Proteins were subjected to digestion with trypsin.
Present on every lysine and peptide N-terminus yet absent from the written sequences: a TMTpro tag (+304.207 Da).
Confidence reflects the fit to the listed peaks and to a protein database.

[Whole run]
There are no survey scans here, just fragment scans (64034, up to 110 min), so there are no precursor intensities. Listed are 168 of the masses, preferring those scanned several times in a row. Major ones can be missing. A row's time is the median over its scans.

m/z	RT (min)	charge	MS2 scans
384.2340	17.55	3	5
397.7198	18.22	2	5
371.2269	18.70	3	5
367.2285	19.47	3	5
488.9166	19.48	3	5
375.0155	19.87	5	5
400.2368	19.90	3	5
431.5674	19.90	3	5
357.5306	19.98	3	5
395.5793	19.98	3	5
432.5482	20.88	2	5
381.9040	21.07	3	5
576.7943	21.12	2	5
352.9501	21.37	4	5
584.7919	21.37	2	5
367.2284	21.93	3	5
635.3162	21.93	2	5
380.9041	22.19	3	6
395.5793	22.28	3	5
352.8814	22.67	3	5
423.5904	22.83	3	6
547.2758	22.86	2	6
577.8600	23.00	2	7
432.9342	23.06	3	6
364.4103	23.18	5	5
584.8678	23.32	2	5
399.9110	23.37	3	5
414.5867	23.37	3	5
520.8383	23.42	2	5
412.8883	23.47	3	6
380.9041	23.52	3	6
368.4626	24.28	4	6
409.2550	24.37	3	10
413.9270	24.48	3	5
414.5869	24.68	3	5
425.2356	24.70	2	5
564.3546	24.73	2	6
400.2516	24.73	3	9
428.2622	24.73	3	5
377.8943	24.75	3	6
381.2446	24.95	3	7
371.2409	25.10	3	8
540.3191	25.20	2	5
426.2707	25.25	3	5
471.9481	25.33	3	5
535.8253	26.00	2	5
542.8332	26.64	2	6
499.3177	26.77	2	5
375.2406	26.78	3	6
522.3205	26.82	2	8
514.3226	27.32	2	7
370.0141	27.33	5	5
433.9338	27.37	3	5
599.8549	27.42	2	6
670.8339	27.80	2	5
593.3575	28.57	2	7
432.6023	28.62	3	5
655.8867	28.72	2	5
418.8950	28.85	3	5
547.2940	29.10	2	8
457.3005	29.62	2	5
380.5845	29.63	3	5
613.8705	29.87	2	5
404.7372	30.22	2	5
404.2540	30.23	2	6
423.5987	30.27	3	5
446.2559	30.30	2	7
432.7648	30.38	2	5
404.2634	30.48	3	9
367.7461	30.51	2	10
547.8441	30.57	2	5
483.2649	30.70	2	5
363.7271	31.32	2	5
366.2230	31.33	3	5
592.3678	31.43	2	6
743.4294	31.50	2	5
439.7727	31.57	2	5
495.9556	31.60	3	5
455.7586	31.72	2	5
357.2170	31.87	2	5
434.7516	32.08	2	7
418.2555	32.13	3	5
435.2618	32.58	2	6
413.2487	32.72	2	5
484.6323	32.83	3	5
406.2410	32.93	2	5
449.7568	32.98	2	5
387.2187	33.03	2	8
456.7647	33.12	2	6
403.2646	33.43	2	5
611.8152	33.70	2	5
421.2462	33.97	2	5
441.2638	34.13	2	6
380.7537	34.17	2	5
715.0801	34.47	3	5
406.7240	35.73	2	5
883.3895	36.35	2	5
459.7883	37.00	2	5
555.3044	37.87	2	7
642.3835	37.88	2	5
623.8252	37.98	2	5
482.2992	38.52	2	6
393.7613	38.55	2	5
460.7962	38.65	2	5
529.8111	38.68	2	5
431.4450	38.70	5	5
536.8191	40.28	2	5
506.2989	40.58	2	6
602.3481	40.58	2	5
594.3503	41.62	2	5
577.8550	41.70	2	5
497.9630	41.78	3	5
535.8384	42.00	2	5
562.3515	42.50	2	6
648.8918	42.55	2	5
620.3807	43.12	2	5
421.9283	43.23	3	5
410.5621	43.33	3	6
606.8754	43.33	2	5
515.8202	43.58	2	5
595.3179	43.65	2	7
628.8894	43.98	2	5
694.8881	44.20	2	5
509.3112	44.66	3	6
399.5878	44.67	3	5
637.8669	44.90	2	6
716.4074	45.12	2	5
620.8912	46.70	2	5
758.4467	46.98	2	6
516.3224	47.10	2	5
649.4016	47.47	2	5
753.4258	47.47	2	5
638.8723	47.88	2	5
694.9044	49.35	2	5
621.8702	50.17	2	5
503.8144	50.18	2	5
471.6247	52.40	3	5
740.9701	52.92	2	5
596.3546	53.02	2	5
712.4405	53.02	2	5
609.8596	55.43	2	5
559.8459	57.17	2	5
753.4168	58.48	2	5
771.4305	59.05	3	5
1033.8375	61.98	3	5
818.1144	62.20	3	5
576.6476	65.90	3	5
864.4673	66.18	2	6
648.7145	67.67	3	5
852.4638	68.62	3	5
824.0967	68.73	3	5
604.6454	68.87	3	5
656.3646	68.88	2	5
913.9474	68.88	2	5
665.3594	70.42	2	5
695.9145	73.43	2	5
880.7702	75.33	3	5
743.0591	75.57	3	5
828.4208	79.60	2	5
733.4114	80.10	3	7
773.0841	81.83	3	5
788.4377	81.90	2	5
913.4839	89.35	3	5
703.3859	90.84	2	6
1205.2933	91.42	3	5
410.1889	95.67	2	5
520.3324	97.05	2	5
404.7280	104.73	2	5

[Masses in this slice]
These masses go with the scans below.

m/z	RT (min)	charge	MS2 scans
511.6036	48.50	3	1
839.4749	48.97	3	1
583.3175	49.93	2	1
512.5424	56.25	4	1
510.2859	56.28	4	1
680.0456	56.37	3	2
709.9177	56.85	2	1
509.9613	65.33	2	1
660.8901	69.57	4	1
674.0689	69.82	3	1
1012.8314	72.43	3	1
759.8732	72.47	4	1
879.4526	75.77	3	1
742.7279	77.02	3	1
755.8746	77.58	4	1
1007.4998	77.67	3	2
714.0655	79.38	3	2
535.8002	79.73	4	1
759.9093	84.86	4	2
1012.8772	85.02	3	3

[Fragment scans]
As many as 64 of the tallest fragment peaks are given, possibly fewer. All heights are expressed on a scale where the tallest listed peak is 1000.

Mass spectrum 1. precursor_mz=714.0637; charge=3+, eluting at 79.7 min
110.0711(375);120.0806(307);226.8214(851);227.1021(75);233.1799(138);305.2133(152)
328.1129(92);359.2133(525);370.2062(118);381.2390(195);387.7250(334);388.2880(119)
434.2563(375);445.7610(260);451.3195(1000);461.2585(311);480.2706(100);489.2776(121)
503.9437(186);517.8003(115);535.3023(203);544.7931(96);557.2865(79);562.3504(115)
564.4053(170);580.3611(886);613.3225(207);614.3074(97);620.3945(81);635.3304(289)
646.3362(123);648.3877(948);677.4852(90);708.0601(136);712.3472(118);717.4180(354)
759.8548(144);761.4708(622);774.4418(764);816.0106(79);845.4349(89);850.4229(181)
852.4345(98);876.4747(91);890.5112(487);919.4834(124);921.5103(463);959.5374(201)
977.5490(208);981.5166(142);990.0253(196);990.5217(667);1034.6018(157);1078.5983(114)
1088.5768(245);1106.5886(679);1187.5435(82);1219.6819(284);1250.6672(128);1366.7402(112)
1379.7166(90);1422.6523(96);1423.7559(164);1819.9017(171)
Top candidate: ETLLESELFGHEK
Posterior probability: 0.99
Alternatives: n/a
Marked peaks:
- H immonium, 110.07
- F immonium, 120.08
- intact tag, 305.21
- y3++, 359.21
- y4++, 387.73
- b1, 434.26
- y1, 451.32
- y5++, 461.26
- y6++, 517.80
- b2, 535.30
- y2-H2O, 562.35
- y2, 580.36
- a3, 620.39
- b3, 648.39
- p-H2O+++, 708.06
- y3, 717.42
- b4, 761.47
- y4, 774.44
- b12++, 845.43
- b5, 890.51
- y5, 921.51
- b6-H2O, 959.54
- b6, 977.55
- y6, 1034.60
- a7, 1078.60
- b7-H2O, 1088.58
- b7, 1106.59
- b8, 1219.68
- y8, 1250.67
- b9, 1366.74
- y9, 1379.72
- b10, 1423.76

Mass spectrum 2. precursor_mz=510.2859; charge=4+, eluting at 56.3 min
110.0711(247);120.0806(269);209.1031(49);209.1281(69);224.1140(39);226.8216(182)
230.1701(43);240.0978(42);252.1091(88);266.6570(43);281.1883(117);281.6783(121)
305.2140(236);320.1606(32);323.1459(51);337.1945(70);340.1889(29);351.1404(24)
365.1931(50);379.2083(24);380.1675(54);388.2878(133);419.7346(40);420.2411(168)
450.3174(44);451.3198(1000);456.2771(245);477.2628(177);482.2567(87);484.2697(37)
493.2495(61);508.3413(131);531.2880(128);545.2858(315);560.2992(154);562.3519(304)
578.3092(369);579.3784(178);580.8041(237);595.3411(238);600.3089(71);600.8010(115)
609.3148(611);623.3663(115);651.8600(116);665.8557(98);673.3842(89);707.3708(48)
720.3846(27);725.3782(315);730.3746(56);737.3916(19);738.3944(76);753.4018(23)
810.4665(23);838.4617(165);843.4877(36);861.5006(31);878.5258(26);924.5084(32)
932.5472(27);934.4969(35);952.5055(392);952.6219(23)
Top candidate: DGTFINHAGLEQK
Posterior probability: 0.99
Alternatives: n/a
Marked peaks:
- H immonium, 110.07
- F immonium, 120.08
- internal HA, 209.10
- internal NH-CO, 224.11
- internal NH, 252.11
- y2-NH3++, 281.68
- intact tag, 305.21
- internal NHA, 323.15
- internal INH, 365.19
- internal HAGL, 379.21
- internal NHAG, 380.17
- b1, 420.24
- y1, 451.32
- b2, 477.26
- b7++, 545.29
- b3-H2O, 560.30
- y2-NH3, 562.35
- b3, 578.31
- y2, 579.38
- b8++, 580.80
- b9-H2O++, 600.31
- b9-NH3++, 600.80
- b9++, 609.31
- b10++, 665.86
- b4-H2O, 707.37
- b4, 725.38
- b11++, 730.37
- a5, 810.47
- b5, 838.46
- y5-NH3, 861.50
- y5, 878.53
- a6, 924.51
- b6-H2O, 934.50
- b6, 952.51

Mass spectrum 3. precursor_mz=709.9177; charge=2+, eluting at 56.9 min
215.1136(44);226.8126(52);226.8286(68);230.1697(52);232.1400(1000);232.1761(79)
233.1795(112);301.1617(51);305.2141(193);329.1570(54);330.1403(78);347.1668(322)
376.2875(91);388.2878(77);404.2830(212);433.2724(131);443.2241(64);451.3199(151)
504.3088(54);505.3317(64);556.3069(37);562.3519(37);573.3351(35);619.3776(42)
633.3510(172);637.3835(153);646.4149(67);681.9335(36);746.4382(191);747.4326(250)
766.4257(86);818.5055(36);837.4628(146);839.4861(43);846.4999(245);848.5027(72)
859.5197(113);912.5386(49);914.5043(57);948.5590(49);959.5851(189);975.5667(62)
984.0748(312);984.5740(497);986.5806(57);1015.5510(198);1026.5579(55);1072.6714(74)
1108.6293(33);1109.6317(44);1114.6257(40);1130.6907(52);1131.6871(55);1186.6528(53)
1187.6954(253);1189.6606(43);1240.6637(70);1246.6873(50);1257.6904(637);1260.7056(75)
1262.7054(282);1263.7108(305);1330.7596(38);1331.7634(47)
Top candidate: VTGGQVLLN[Deamidated]GR
Posterior probability: 0.99
Alternatives: n/a
Marked peaks:
- y2-NH3, 215.11
- y2, 232.14
- intact tag, 305.21
- y3-H2O, 329.16
- y3-NH3, 330.14
- y3, 347.17
- a1, 376.29
- b1, 404.28
- y4-NH3, 443.22
- b2, 505.33
- y5-NH3, 556.31
- b3, 562.35
- y5, 573.34
- b4, 619.38
- b5, 747.43
- a6, 818.51
- b6, 846.50
- y9, 914.50
- b7, 959.59
- y10, 1015.55
- b8, 1072.67
- b9, 1187.70

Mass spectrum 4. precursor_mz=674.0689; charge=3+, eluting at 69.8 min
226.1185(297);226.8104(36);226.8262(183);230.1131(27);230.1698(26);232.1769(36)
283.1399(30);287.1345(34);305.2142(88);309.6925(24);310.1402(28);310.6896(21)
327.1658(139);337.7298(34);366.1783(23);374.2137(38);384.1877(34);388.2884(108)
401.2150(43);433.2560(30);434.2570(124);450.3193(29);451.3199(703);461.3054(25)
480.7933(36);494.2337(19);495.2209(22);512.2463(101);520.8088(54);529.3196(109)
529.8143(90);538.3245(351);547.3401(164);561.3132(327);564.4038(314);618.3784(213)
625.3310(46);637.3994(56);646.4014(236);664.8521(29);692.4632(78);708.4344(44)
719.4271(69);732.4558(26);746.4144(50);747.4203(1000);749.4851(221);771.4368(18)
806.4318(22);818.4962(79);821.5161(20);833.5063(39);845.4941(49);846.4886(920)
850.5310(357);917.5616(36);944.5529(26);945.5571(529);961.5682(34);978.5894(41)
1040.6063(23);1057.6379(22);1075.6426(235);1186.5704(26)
Top candidate: ELAEVVPQTGQIK
Posterior probability: 0.99
Alternatives: n/a
Marked peaks:
- internal PQ, 226.12
- internal QT, 230.11
- internal QTG, 287.13
- intact tag, 305.21
- internal PQT, 327.17
- internal PQTG, 384.19
- b1, 434.26
- y1, 451.32
- y6-H2O++, 480.79
- internal PQTGQ, 512.25
- y7-H2O++, 529.32
- y7-NH3++, 529.81
- y7++, 538.32
- b2, 547.34
- y2, 564.40
- b3, 618.38
- internal PQTGQI, 625.33
- y9++, 637.40
- y3, 692.46
- a4, 719.43
- y4-NH3, 732.46
- b4, 747.42
- y4, 749.49
- a5, 818.50
- y5-NH3, 833.51
- b5, 846.49
- y5, 850.53
- a6, 917.56
- b6, 945.56
- y6-NH3, 961.57
- y6, 978.59
- y7-H2O, 1057.64
- y7, 1075.64

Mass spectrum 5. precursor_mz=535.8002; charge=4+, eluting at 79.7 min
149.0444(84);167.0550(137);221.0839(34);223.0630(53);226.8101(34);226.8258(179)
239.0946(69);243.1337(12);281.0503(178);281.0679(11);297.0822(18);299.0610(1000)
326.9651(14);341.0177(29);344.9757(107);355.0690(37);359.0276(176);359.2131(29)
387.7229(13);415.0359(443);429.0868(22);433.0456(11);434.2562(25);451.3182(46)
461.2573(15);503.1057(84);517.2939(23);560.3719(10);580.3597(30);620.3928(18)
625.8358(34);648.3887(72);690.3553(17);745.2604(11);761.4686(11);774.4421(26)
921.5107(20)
The same neutral mass as scan 1, in a different charge state and at about the same time. Shared peaks include that scan's b4, y1, y2, y3++, y4, y4++, y5 and y5++.
Top candidate: ETLLESELFGHEK
Posterior probability: 0.90
Alternatives: n/a
Marked peaks:
- y3++, 359.21
- y4++, 387.72
- b1, 434.26
- y1, 451.32
- y5++, 461.26
- b2-H2O, 517.29
- y2, 580.36
- a3, 620.39
- y8++, 625.84
- b3, 648.39
- y9++, 690.36
- b4, 761.47
- y4, 774.44
- y5, 921.51

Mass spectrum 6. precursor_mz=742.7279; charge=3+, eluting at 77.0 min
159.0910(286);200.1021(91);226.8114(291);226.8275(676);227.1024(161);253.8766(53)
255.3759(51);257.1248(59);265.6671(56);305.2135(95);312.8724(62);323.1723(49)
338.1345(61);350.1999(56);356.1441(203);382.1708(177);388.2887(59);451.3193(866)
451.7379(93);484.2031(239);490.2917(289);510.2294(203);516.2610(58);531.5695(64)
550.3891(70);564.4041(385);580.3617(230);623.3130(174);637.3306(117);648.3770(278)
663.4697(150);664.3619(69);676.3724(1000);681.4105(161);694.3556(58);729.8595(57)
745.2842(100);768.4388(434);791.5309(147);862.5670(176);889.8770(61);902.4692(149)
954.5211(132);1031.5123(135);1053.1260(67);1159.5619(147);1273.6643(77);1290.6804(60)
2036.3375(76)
Top candidate: GQWPEEQLWSTEK
Posterior probability: 0.99
Alternatives: n/a
Marked peaks:
- W immonium, 159.09
- internal PE, 227.10
- intact tag, 305.21
- internal PEE-H2O, 338.13
- internal PEE, 356.14
- y1, 451.32
- internal PEEQ, 484.20
- b2, 490.29
- y2, 580.36
- a3, 648.38
- b3, 676.37
- y3, 681.41
- y4, 768.44
- b5, 902.47
- y5, 954.52
- b6, 1031.51
- b7, 1159.56

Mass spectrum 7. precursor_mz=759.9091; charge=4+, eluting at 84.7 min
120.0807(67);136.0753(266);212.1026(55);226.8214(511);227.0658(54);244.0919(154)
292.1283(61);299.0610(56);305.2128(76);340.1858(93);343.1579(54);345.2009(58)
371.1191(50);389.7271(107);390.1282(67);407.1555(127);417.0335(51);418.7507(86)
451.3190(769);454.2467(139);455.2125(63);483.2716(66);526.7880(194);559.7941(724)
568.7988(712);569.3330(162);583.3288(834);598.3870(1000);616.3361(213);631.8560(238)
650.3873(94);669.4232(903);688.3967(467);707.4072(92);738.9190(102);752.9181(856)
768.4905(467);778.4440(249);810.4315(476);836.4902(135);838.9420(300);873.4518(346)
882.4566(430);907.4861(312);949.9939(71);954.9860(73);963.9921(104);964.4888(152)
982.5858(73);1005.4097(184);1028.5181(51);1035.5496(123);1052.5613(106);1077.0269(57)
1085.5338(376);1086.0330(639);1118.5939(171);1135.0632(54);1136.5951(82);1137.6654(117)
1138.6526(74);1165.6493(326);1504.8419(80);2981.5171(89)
Top candidate: RFLDESLPLEN[Deamidated]GSYQDVVAFK
Posterior probability: 0.99
Alternatives: n/a
Marked peaks:
- F immonium, 120.08
- Y immonium, 136.08
- internal QD, 244.09
- internal YQ, 292.13
- intact tag, 305.21
- internal PLE, 340.19
- internal QDV, 343.16
- internal YQD, 407.16
- b4++, 418.75
- y1, 451.32
- internal PLEN[Deamidated], 455.21
- b5++, 483.27
- b6++, 526.79
- b7++, 583.33
- y2, 598.39
- b8++, 631.86
- y3, 669.42
- b9++, 688.40
- b10++, 752.92
- y4, 768.49
- b11++, 810.43
- b4, 836.49
- b12++, 838.94
- b13-H2O++, 873.45
- b13++, 882.46
- b14-H2O++, 954.99
- b14++, 963.99
- b14++ 13C, 964.49
- y6, 982.59
- b6-NH3, 1035.55
- b6, 1052.56
- b16-NH3++, 1077.03
- b16++, 1085.53
- b16++ 13C, 1086.03
- b17++, 1135.06
- b7, 1165.65
- b10, 1504.84

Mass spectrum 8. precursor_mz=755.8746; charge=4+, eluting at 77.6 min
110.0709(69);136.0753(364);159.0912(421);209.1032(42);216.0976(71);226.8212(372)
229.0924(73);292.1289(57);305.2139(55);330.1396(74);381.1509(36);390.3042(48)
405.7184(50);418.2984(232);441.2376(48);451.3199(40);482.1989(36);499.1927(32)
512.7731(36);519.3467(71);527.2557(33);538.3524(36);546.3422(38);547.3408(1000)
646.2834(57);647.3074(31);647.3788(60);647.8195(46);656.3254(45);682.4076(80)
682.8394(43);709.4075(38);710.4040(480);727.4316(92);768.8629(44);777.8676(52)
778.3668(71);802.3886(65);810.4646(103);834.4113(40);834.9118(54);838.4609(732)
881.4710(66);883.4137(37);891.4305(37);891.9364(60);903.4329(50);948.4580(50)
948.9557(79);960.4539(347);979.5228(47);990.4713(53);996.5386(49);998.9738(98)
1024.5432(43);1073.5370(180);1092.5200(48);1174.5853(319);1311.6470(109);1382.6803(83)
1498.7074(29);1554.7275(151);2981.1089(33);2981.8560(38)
Top candidate: LEYQWTNNIGDAHTIGTRPDNGML
Posterior probability: 0.99
Alternatives: n/a
Marked peaks:
- H immonium, 110.07
- Y immonium, 136.08
- W immonium, 159.09
- internal AH, 209.10
- internal TN, 216.10
- internal NN, 229.09
- internal YQ, 292.13
- intact tag, 305.21
- internal TNN, 330.14
- internal GDAH, 381.15
- a1, 390.30
- b1, 418.30
- a2, 519.35
- b2, 547.34
- y6, 646.28
- y12++, 656.33
- a3, 682.41
- y13-H2O++, 682.84
- b3, 710.40
- y15-H2O++, 768.86
- y15++, 777.87
- y15++ 13C, 778.37
- y7, 802.39
- a4, 810.46
- y16++, 834.41
- y16++ 13C, 834.91
- b4, 838.46
- y17++, 891.43
- y17++ 13C, 891.94
- y8, 903.43
- y18++, 948.46
- y18++ 13C, 948.96
- y9, 960.45
- y19-NH3++, 990.47
- a5, 996.54
- y19++, 998.97
- b5, 1024.54
- y10, 1073.54
- y11, 1174.59
- y12, 1311.65
- y13, 1382.68
- y15, 1554.73

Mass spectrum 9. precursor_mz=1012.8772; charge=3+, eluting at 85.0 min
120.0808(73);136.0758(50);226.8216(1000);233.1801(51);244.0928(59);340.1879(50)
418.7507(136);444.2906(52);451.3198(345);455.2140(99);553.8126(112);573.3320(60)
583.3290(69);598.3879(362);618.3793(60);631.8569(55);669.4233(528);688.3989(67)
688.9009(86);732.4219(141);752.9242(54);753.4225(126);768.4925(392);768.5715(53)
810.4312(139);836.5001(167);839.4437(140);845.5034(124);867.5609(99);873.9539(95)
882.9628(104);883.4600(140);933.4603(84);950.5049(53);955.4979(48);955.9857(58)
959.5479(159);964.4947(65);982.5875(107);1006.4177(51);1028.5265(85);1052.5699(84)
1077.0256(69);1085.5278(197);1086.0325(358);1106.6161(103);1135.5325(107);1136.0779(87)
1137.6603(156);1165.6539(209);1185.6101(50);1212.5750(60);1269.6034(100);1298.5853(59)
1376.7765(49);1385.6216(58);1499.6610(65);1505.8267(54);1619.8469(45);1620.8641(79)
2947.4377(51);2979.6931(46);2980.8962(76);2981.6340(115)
Top candidate: RFLDESLPLEN[Deamidated]GSYQDVVAFK
Posterior probability: 0.40
Alternatives: something else (0.60)
Marked peaks:
- F immonium, 120.08
- Y immonium, 136.08
- internal QD, 244.09
- internal PLE, 340.19
- b4++, 418.75
- y1, 451.32
- internal PLEN[Deamidated], 455.21
- b7++, 583.33
- y2, 598.39
- b8++, 631.86
- y3, 669.42
- b9++, 688.40
- b9++ 13C, 688.90
- b10++, 752.92
- y4, 768.49
- b11++, 810.43
- b4, 836.50
- y5, 867.56
- b13-NH3++, 873.95
- y6, 982.59
- b6, 1052.57
- b16-NH3++, 1077.03
- b16++, 1085.53
- b16++ 13C, 1086.03
- a7, 1137.66
- b7, 1165.65
- b11, 1619.85
- b11 13C, 1620.86

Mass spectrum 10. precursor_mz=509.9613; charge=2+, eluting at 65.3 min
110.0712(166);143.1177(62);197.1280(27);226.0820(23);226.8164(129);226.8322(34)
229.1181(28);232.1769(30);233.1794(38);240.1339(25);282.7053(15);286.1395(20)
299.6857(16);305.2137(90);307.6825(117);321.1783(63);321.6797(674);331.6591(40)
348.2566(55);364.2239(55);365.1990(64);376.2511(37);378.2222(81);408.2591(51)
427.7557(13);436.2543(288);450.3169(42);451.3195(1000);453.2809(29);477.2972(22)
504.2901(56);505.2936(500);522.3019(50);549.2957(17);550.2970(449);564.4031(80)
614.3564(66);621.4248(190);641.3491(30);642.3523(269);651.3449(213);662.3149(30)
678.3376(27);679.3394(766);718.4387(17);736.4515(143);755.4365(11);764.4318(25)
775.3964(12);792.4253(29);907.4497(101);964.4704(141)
Top candidate: not identified

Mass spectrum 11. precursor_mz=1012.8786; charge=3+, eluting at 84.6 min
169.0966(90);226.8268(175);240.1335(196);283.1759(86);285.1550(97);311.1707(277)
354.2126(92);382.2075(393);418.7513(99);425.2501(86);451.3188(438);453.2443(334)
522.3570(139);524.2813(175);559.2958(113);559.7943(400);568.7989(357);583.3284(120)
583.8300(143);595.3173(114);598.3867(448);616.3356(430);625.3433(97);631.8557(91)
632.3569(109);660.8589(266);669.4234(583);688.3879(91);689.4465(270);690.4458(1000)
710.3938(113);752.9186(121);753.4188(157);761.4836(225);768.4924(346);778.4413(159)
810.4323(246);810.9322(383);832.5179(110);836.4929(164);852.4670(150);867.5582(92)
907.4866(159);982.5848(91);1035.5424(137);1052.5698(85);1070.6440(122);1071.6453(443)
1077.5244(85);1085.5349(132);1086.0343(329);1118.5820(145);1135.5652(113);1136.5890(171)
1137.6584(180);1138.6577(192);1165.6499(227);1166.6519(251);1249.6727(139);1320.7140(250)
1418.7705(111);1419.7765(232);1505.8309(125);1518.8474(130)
Same neutral mass as scan 7, at another charge and at about the same time. Shared peaks include scan 7's b10++, b11++, b16++, y1, y2, y3, y4 and y6.
Top candidate: RFLDESLPLEN[Deamidated]GSYQDVVAFK
Posterior probability: 0.95
Alternatives: n/a
Marked peaks:
- b4++, 418.75
- y1, 451.32
- b7++, 583.33
- b7++ 13C, 583.83
- y2, 598.39
- b8++, 631.86
- b8++ 13C, 632.36
- y3, 669.42
- b10++, 752.92
- b10++ 13C, 753.42
- y4, 768.49
- b11++, 810.43
- b11++ 13C, 810.93
- b4, 836.49
- y5, 867.56
- y6, 982.58
- b6-NH3, 1035.54
- b6, 1052.57
- b16++, 1085.53
- b16++ 13C, 1086.03
- a7, 1137.66
- a7 13C, 1138.66
- b7, 1165.65
- b7 13C, 1166.65

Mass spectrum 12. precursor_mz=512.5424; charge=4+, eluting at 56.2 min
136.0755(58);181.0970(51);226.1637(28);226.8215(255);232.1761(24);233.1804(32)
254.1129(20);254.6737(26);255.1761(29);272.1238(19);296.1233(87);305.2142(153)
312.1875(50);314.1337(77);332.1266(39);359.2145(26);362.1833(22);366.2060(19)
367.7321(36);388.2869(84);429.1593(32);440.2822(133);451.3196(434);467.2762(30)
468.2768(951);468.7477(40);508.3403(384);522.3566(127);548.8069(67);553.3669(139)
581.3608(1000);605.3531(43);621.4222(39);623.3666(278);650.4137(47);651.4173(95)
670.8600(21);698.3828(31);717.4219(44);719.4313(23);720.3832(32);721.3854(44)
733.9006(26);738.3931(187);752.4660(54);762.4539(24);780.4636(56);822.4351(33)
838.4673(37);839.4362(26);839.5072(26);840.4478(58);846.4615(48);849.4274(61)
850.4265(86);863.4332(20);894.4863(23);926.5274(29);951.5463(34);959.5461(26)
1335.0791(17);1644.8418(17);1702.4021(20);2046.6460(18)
Top candidate: YIAGEIHIEHEK
Posterior probability: 0.99
Alternatives: n/a
Marked peaks:
- Y immonium, 136.08
- y1++, 226.16
- intact tag, 305.21
- y3++, 359.21
- y6+++, 366.21
- a1, 440.28
- y1, 451.32
- b1, 468.28
- y6++, 548.81
- a2, 553.37
- b2, 581.36
- y7++, 605.35
- y9++, 698.38
- y3, 717.42
- y10++, 733.90
- b5, 838.47
- y4, 846.46
- b6, 951.55
- y5, 959.55

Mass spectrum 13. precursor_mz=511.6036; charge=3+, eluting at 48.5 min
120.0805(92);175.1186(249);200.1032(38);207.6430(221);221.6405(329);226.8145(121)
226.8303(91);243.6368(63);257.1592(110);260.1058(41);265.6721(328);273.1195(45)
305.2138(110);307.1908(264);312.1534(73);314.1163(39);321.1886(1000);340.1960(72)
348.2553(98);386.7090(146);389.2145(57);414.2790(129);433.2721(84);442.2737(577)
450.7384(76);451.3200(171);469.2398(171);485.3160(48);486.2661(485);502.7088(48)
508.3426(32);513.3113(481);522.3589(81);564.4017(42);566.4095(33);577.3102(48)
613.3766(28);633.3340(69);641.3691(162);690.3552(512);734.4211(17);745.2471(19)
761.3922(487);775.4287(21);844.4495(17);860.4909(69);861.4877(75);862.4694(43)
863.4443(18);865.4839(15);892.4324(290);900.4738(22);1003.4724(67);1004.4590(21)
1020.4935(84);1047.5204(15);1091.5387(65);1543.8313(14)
Top candidate: HAQMAGFPVDR
Posterior probability: 0.99
Alternatives: n/a
Marked peaks:
- F immonium, 120.08
- y1, 175.12
- internal AQ, 200.10
- b1++, 221.64
- y4++, 243.64
- b2++, 257.16
- internal QM, 260.11
- y2-NH3, 273.12
- intact tag, 305.21
- internal PVD, 312.15
- b3++, 321.19
- b4++, 386.71
- y3, 389.21
- a1, 414.28
- b1, 442.27
- b6++, 450.74
- y4-NH3, 469.24
- a2, 485.32
- y4, 486.27
- b2, 513.31
- a3, 613.38
- y5, 633.33
- b3, 641.37
- y6, 690.36
- y7, 761.39
- y8, 892.43
- b6, 900.47
- y9-NH3, 1003.47
- y9, 1020.49
- y10, 1091.54

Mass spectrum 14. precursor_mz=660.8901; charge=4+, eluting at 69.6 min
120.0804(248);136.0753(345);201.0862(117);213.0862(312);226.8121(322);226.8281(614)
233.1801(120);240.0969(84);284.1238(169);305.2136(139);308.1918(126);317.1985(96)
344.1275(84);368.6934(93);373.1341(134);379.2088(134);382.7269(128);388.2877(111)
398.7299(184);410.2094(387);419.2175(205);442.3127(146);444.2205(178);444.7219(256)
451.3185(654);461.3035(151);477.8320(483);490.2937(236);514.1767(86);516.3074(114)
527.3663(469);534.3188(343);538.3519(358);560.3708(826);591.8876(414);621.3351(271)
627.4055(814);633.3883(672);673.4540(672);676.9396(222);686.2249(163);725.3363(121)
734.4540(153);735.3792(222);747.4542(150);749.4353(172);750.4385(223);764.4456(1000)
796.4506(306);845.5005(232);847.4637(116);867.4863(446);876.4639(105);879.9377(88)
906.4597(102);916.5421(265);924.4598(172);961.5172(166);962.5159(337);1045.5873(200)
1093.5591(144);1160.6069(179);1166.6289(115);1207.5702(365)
Top candidate: VGVIN[Deamidated]GAEQDVAEVAKK
Posterior probability: 0.95
Alternatives: n/a
Marked peaks:
- intact tag, 305.21
- internal EQD, 373.13
- y2++, 442.31
- y1, 451.32
- b2, 461.30
- y3++, 477.83
- y4++, 527.37
- b3, 560.37
- y5++, 591.89
- y6++, 627.41
- b4, 673.45
- y7++, 676.94
- y8++, 734.45
- b6, 845.50
- b7, 916.54
- b8, 1045.59

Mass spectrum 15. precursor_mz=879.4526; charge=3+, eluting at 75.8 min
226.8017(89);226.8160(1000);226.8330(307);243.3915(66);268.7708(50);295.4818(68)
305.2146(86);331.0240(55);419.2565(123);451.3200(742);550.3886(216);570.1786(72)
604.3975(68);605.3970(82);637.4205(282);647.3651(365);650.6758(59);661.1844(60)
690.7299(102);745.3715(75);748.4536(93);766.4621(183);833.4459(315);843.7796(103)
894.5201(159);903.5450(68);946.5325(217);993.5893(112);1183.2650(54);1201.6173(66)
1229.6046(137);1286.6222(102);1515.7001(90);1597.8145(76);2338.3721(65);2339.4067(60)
Top candidate: NIDWLD[Dehydrated]GEGNDQVQESVK
Posterior probability: 0.55
Alternatives: NIDWLDGE[Dehydrated]GNDQVQESVK (0.30); something else (0.15)
The peaks do not settle the modification site.
Marked peaks for the first candidate:
- intact tag, 305.21
- b1, 419.26
- y1, 451.32
- y2, 550.39
- y3, 637.42
- b3, 647.37
- y4-H2O, 748.45
- y4, 766.46
- b4, 833.45
- y5, 894.52
- b5, 946.53
- y6, 993.59
- a8, 1201.62
- b8, 1229.60
- b9, 1286.62
- b11, 1515.70

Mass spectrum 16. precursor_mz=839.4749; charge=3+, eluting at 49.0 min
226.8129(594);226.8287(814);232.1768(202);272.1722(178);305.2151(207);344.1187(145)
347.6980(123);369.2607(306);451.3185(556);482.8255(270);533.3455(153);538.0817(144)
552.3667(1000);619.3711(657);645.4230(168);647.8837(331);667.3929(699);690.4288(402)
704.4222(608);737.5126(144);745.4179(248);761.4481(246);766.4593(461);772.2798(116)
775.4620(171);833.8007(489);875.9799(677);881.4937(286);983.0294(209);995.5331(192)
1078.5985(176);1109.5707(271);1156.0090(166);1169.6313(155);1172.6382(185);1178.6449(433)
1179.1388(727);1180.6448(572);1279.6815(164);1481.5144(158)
Top candidate: KVQTGDGINNDVDTK
Posterior probability: 0.99
Alternatives: n/a
Marked peaks:
- intact tag, 305.22
- internal NND, 344.12
- b1++, 369.26
- y1, 451.32
- b3++, 482.83
- b4++, 533.35
- y2, 552.37
- b6++, 619.37
- b7++, 647.88
- y3, 667.39
- b8++, 704.42
- b1, 737.51
- b9++, 761.45
- y4, 766.46
- p-NH3+++, 833.80
- b11++, 875.98
- y5, 881.49
- b13++, 983.03
- y6, 995.53
- y7, 1109.57
- y9, 1279.68

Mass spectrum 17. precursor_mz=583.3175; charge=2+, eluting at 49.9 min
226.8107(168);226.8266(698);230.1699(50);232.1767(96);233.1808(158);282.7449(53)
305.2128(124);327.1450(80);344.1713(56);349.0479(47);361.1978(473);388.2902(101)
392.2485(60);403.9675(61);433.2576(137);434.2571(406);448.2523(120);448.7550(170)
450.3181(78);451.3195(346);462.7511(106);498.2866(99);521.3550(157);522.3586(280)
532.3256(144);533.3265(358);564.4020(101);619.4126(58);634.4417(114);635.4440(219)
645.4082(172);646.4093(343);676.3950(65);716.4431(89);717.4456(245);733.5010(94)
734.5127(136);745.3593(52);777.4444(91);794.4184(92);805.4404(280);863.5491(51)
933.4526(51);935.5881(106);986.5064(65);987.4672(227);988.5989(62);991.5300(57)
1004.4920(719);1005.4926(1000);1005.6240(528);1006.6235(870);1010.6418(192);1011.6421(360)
Top candidate: SLNGEWR
Posterior probability: 0.90
Alternatives: n/a
Marked peaks:
- intact tag, 305.21
- y2-NH3, 344.17
- y2, 361.20
- b1, 392.25
- b4, 676.40
- a5, 777.44
- b5, 805.44
- b6, 991.53

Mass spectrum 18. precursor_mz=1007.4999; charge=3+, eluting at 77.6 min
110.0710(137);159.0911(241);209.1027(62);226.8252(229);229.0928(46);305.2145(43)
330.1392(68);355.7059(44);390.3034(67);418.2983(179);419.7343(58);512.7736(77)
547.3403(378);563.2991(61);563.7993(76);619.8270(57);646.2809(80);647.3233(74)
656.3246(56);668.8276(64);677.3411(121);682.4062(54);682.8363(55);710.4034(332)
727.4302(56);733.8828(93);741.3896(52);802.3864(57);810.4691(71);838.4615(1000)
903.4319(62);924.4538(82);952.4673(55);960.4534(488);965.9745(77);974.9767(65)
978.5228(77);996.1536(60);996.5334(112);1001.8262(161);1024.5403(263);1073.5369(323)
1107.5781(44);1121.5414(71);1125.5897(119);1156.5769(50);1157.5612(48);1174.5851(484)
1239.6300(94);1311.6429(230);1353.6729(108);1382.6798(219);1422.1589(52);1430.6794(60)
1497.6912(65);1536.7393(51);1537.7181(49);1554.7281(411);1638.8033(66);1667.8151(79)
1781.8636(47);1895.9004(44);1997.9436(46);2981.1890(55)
The same neutral mass as scan 8, in a different charge state and at about the same time. The peaks in common include scan 8's y8, y9, y10, y11, y12, y12++, y13 and y15.
Top candidate: LEYQWTNNIGDAHTIGTRPDNGML
Posterior probability: 0.99
Alternatives: n/a
Marked peaks:
- H immonium, 110.07
- W immonium, 159.09
- internal AH, 209.10
- internal NN, 229.09
- intact tag, 305.21
- internal TNN, 330.14
- a1, 390.30
- b1, 418.30
- b2, 547.34
- y6, 646.28
- y12-H2O++, 647.32
- y12++, 656.32
- a3, 682.41
- y13-H2O++, 682.84
- b3, 710.40
- y7, 802.39
- a4, 810.47
- b4, 838.46
- y8, 903.43
- y9, 960.45
- p-NH3+++, 1001.83
- b5, 1024.54
- y10, 1073.54
- b6-H2O, 1107.58
- b6, 1125.59
- y11-H2O, 1156.58
- y11-NH3, 1157.56
- y11, 1174.59
- b7, 1239.63
- y12, 1311.64
- b8, 1353.67
- y13, 1382.68
- y15, 1554.73
- b11, 1638.80
- y16, 1667.82
- y17, 1781.86
- y18, 1895.90

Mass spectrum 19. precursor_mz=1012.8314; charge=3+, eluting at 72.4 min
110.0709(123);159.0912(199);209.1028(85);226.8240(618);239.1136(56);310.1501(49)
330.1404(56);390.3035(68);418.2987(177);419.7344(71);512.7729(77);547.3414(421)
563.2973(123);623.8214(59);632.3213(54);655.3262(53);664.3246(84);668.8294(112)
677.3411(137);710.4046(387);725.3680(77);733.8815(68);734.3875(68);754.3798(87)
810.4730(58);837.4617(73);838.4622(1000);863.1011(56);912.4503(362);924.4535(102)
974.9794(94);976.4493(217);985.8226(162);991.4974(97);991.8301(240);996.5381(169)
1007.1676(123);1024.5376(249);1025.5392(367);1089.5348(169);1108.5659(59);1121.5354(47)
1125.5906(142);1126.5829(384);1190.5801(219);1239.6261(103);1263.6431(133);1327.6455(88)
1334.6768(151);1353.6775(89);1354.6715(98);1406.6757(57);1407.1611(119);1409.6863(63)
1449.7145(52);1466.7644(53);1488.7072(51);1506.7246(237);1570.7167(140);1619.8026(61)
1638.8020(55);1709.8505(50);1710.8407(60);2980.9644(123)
Relative to scan 18, this peptide measures about 15.99 Da heavier. The peaks in common include scan 18's b2, b3, b4, b5, b6, b7, b8 and b11. Shifted by that mass, divided by the ion's charge: that scan's y9 to 976.45, y10 to 1089.53, y11 to 1190.58, y12 to 1327.65, y12++ to 664.32.
Top candidate: LEYQWTNNIGDAHTIGTRPDNGM[Oxidation]L
Posterior probability: 0.95
Alternatives: n/a
Marked peaks:
- H immonium, 110.07
- W immonium, 159.09
- internal AH, 209.10
- internal HT, 239.11
- internal AHT, 310.15
- internal TNN, 330.14
- a1, 390.30
- b1, 418.30
- b2, 547.34
- y12-CH4SO++, 632.32
- y12-H2O++, 655.33
- y12++, 664.32
- b3, 710.40
- y7-CH4SO, 754.38
- a4, 810.47
- b4, 838.46
- y9-CH4SO, 912.45
- y9, 976.45
- p-CH4SO+++, 991.50
- p-CH4SO+++ 13C, 991.83
- p-NH3+++, 1007.17
- b5, 1024.54
- y10-CH4SO, 1025.54
- y10, 1089.53
- b6-NH3, 1108.57
- b6, 1125.59
- y11-CH4SO, 1126.58
- y11, 1190.58
- b7, 1239.63
- y12-CH4SO, 1263.64
- y12, 1327.65
- y13-CH4SO, 1334.68
- b8, 1353.68
- b8 13C, 1354.67
- b9-NH3, 1449.71
- b9, 1466.76
- y15-CH4SO, 1506.72
- y15, 1570.72
- y16-CH4SO, 1619.80
- b11, 1638.80
- b12, 1709.85
- b12 13C, 1710.84

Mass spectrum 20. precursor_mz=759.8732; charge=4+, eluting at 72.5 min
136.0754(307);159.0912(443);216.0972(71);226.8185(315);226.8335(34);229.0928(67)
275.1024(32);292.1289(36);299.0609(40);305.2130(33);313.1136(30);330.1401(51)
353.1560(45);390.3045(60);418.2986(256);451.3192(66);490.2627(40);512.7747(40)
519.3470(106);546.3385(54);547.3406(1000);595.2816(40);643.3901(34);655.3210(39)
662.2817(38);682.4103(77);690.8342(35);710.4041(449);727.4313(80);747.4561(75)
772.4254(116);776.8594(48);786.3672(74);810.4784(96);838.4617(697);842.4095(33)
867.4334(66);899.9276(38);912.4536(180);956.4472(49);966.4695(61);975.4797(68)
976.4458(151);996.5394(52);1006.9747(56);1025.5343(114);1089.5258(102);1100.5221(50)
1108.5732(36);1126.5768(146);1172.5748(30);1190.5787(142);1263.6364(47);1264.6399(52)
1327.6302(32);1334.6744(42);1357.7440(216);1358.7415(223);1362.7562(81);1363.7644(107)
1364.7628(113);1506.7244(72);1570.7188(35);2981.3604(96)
The same neutral mass as scan 19, at another charge and at about the same time. Recurring here: scan 19's b2, b3, b4, y9, y10, y11, y12 and y15.
Top candidate: LEYQWTNNIGDAHTIGTRPDNGM[Oxidation]L
Posterior probability: 0.95
Alternatives: n/a
Marked peaks:
- Y immonium, 136.08
- W immonium, 159.09
- internal TN, 216.10
- internal NN, 229.09
- internal YQ, 292.13
- intact tag, 305.21
- internal TNN, 330.14
- a1, 390.30
- b1, 418.30
- a2, 519.35
- b2, 547.34
- y12-H2O++, 655.32
- y6, 662.28
- a3, 682.41
- y13-H2O++, 690.83
- b3, 710.40
- y15-H2O++, 776.86
- b4, 838.46
- y16++, 842.41
- y9-CH4SO, 912.45
- y18++, 956.45
- y9, 976.45
- y19++, 1006.97
- y10-CH4SO, 1025.53
- y10, 1089.53
- b6-NH3, 1108.57
- y11-CH4SO, 1126.58
- y11-H2O, 1172.57
- y11, 1190.58
- y12-CH4SO, 1263.64
- y12-CH4SO 13C, 1264.64
- y12, 1327.63
- y13-CH4SO, 1334.67
- y15-CH4SO, 1506.72
- y15, 1570.72

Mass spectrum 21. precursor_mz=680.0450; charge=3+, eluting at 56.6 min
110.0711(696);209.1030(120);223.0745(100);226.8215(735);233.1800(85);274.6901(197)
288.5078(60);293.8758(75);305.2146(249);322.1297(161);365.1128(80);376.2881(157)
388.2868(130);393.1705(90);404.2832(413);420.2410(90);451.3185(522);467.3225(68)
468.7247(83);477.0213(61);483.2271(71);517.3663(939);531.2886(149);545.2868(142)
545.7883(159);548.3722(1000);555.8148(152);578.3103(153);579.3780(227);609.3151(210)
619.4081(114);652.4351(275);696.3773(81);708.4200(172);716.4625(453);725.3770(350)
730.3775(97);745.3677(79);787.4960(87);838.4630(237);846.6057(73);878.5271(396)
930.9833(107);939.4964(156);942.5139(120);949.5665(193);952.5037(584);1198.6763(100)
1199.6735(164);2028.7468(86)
Same neutral mass as scan 2, in a different charge state and at about the same time. Shared peaks include scan 2's b5, b6, b7++, b9++, b11++, y1, y2 and y5.
Top candidate: DGTFINHAGLEQK
Posterior probability: 0.99
Alternatives: n/a
Marked peaks:
- H immonium, 110.07
- intact tag, 305.21
- b1, 420.24
- y1, 451.32
- b7++, 545.29
- b7++ 13C, 545.79
- b3, 578.31
- y2, 579.38
- b9++, 609.32
- y3, 708.42
- b4, 725.38
- b11++, 730.38
- b5, 838.46
- y5, 878.53
- y6, 949.57
- b6, 952.50

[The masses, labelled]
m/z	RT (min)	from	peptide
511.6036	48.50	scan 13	HAQMAGFPVDR
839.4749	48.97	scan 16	KVQTGDGINNDVDTK
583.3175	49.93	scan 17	SLNGEWR
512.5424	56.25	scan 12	YIAGEIHIEHEK
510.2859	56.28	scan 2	DGTFINHAGLEQK
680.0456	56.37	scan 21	DGTFINHAGLEQK
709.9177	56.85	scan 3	VTGGQVLLN[Deamidated]GR
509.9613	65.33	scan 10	unassigned
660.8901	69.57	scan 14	VGVIN[Deamidated]GAEQDVAEVAKK
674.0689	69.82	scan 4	ELAEVVPQTGQIK
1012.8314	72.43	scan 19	LEYQWTNNIGDAHTIGTRPDNGM[Oxidation]L
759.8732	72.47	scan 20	LEYQWTNNIGDAHTIGTRPDNGM[Oxidation]L
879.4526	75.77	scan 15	NIDWLD[Dehydrated]GEGNDQVQESVK (site uncertain)
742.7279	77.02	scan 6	GQWPEEQLWSTEK
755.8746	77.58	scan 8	LEYQWTNNIGDAHTIGTRPDNGML
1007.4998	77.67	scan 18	LEYQWTNNIGDAHTIGTRPDNGML
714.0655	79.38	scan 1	ETLLESELFGHEK
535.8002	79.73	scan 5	ETLLESELFGHEK
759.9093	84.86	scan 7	RFLDESLPLEN[Deamidated]GSYQDVVAFK
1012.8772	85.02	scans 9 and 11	RFLDESLPLEN[Deamidated]GSYQDVVAFK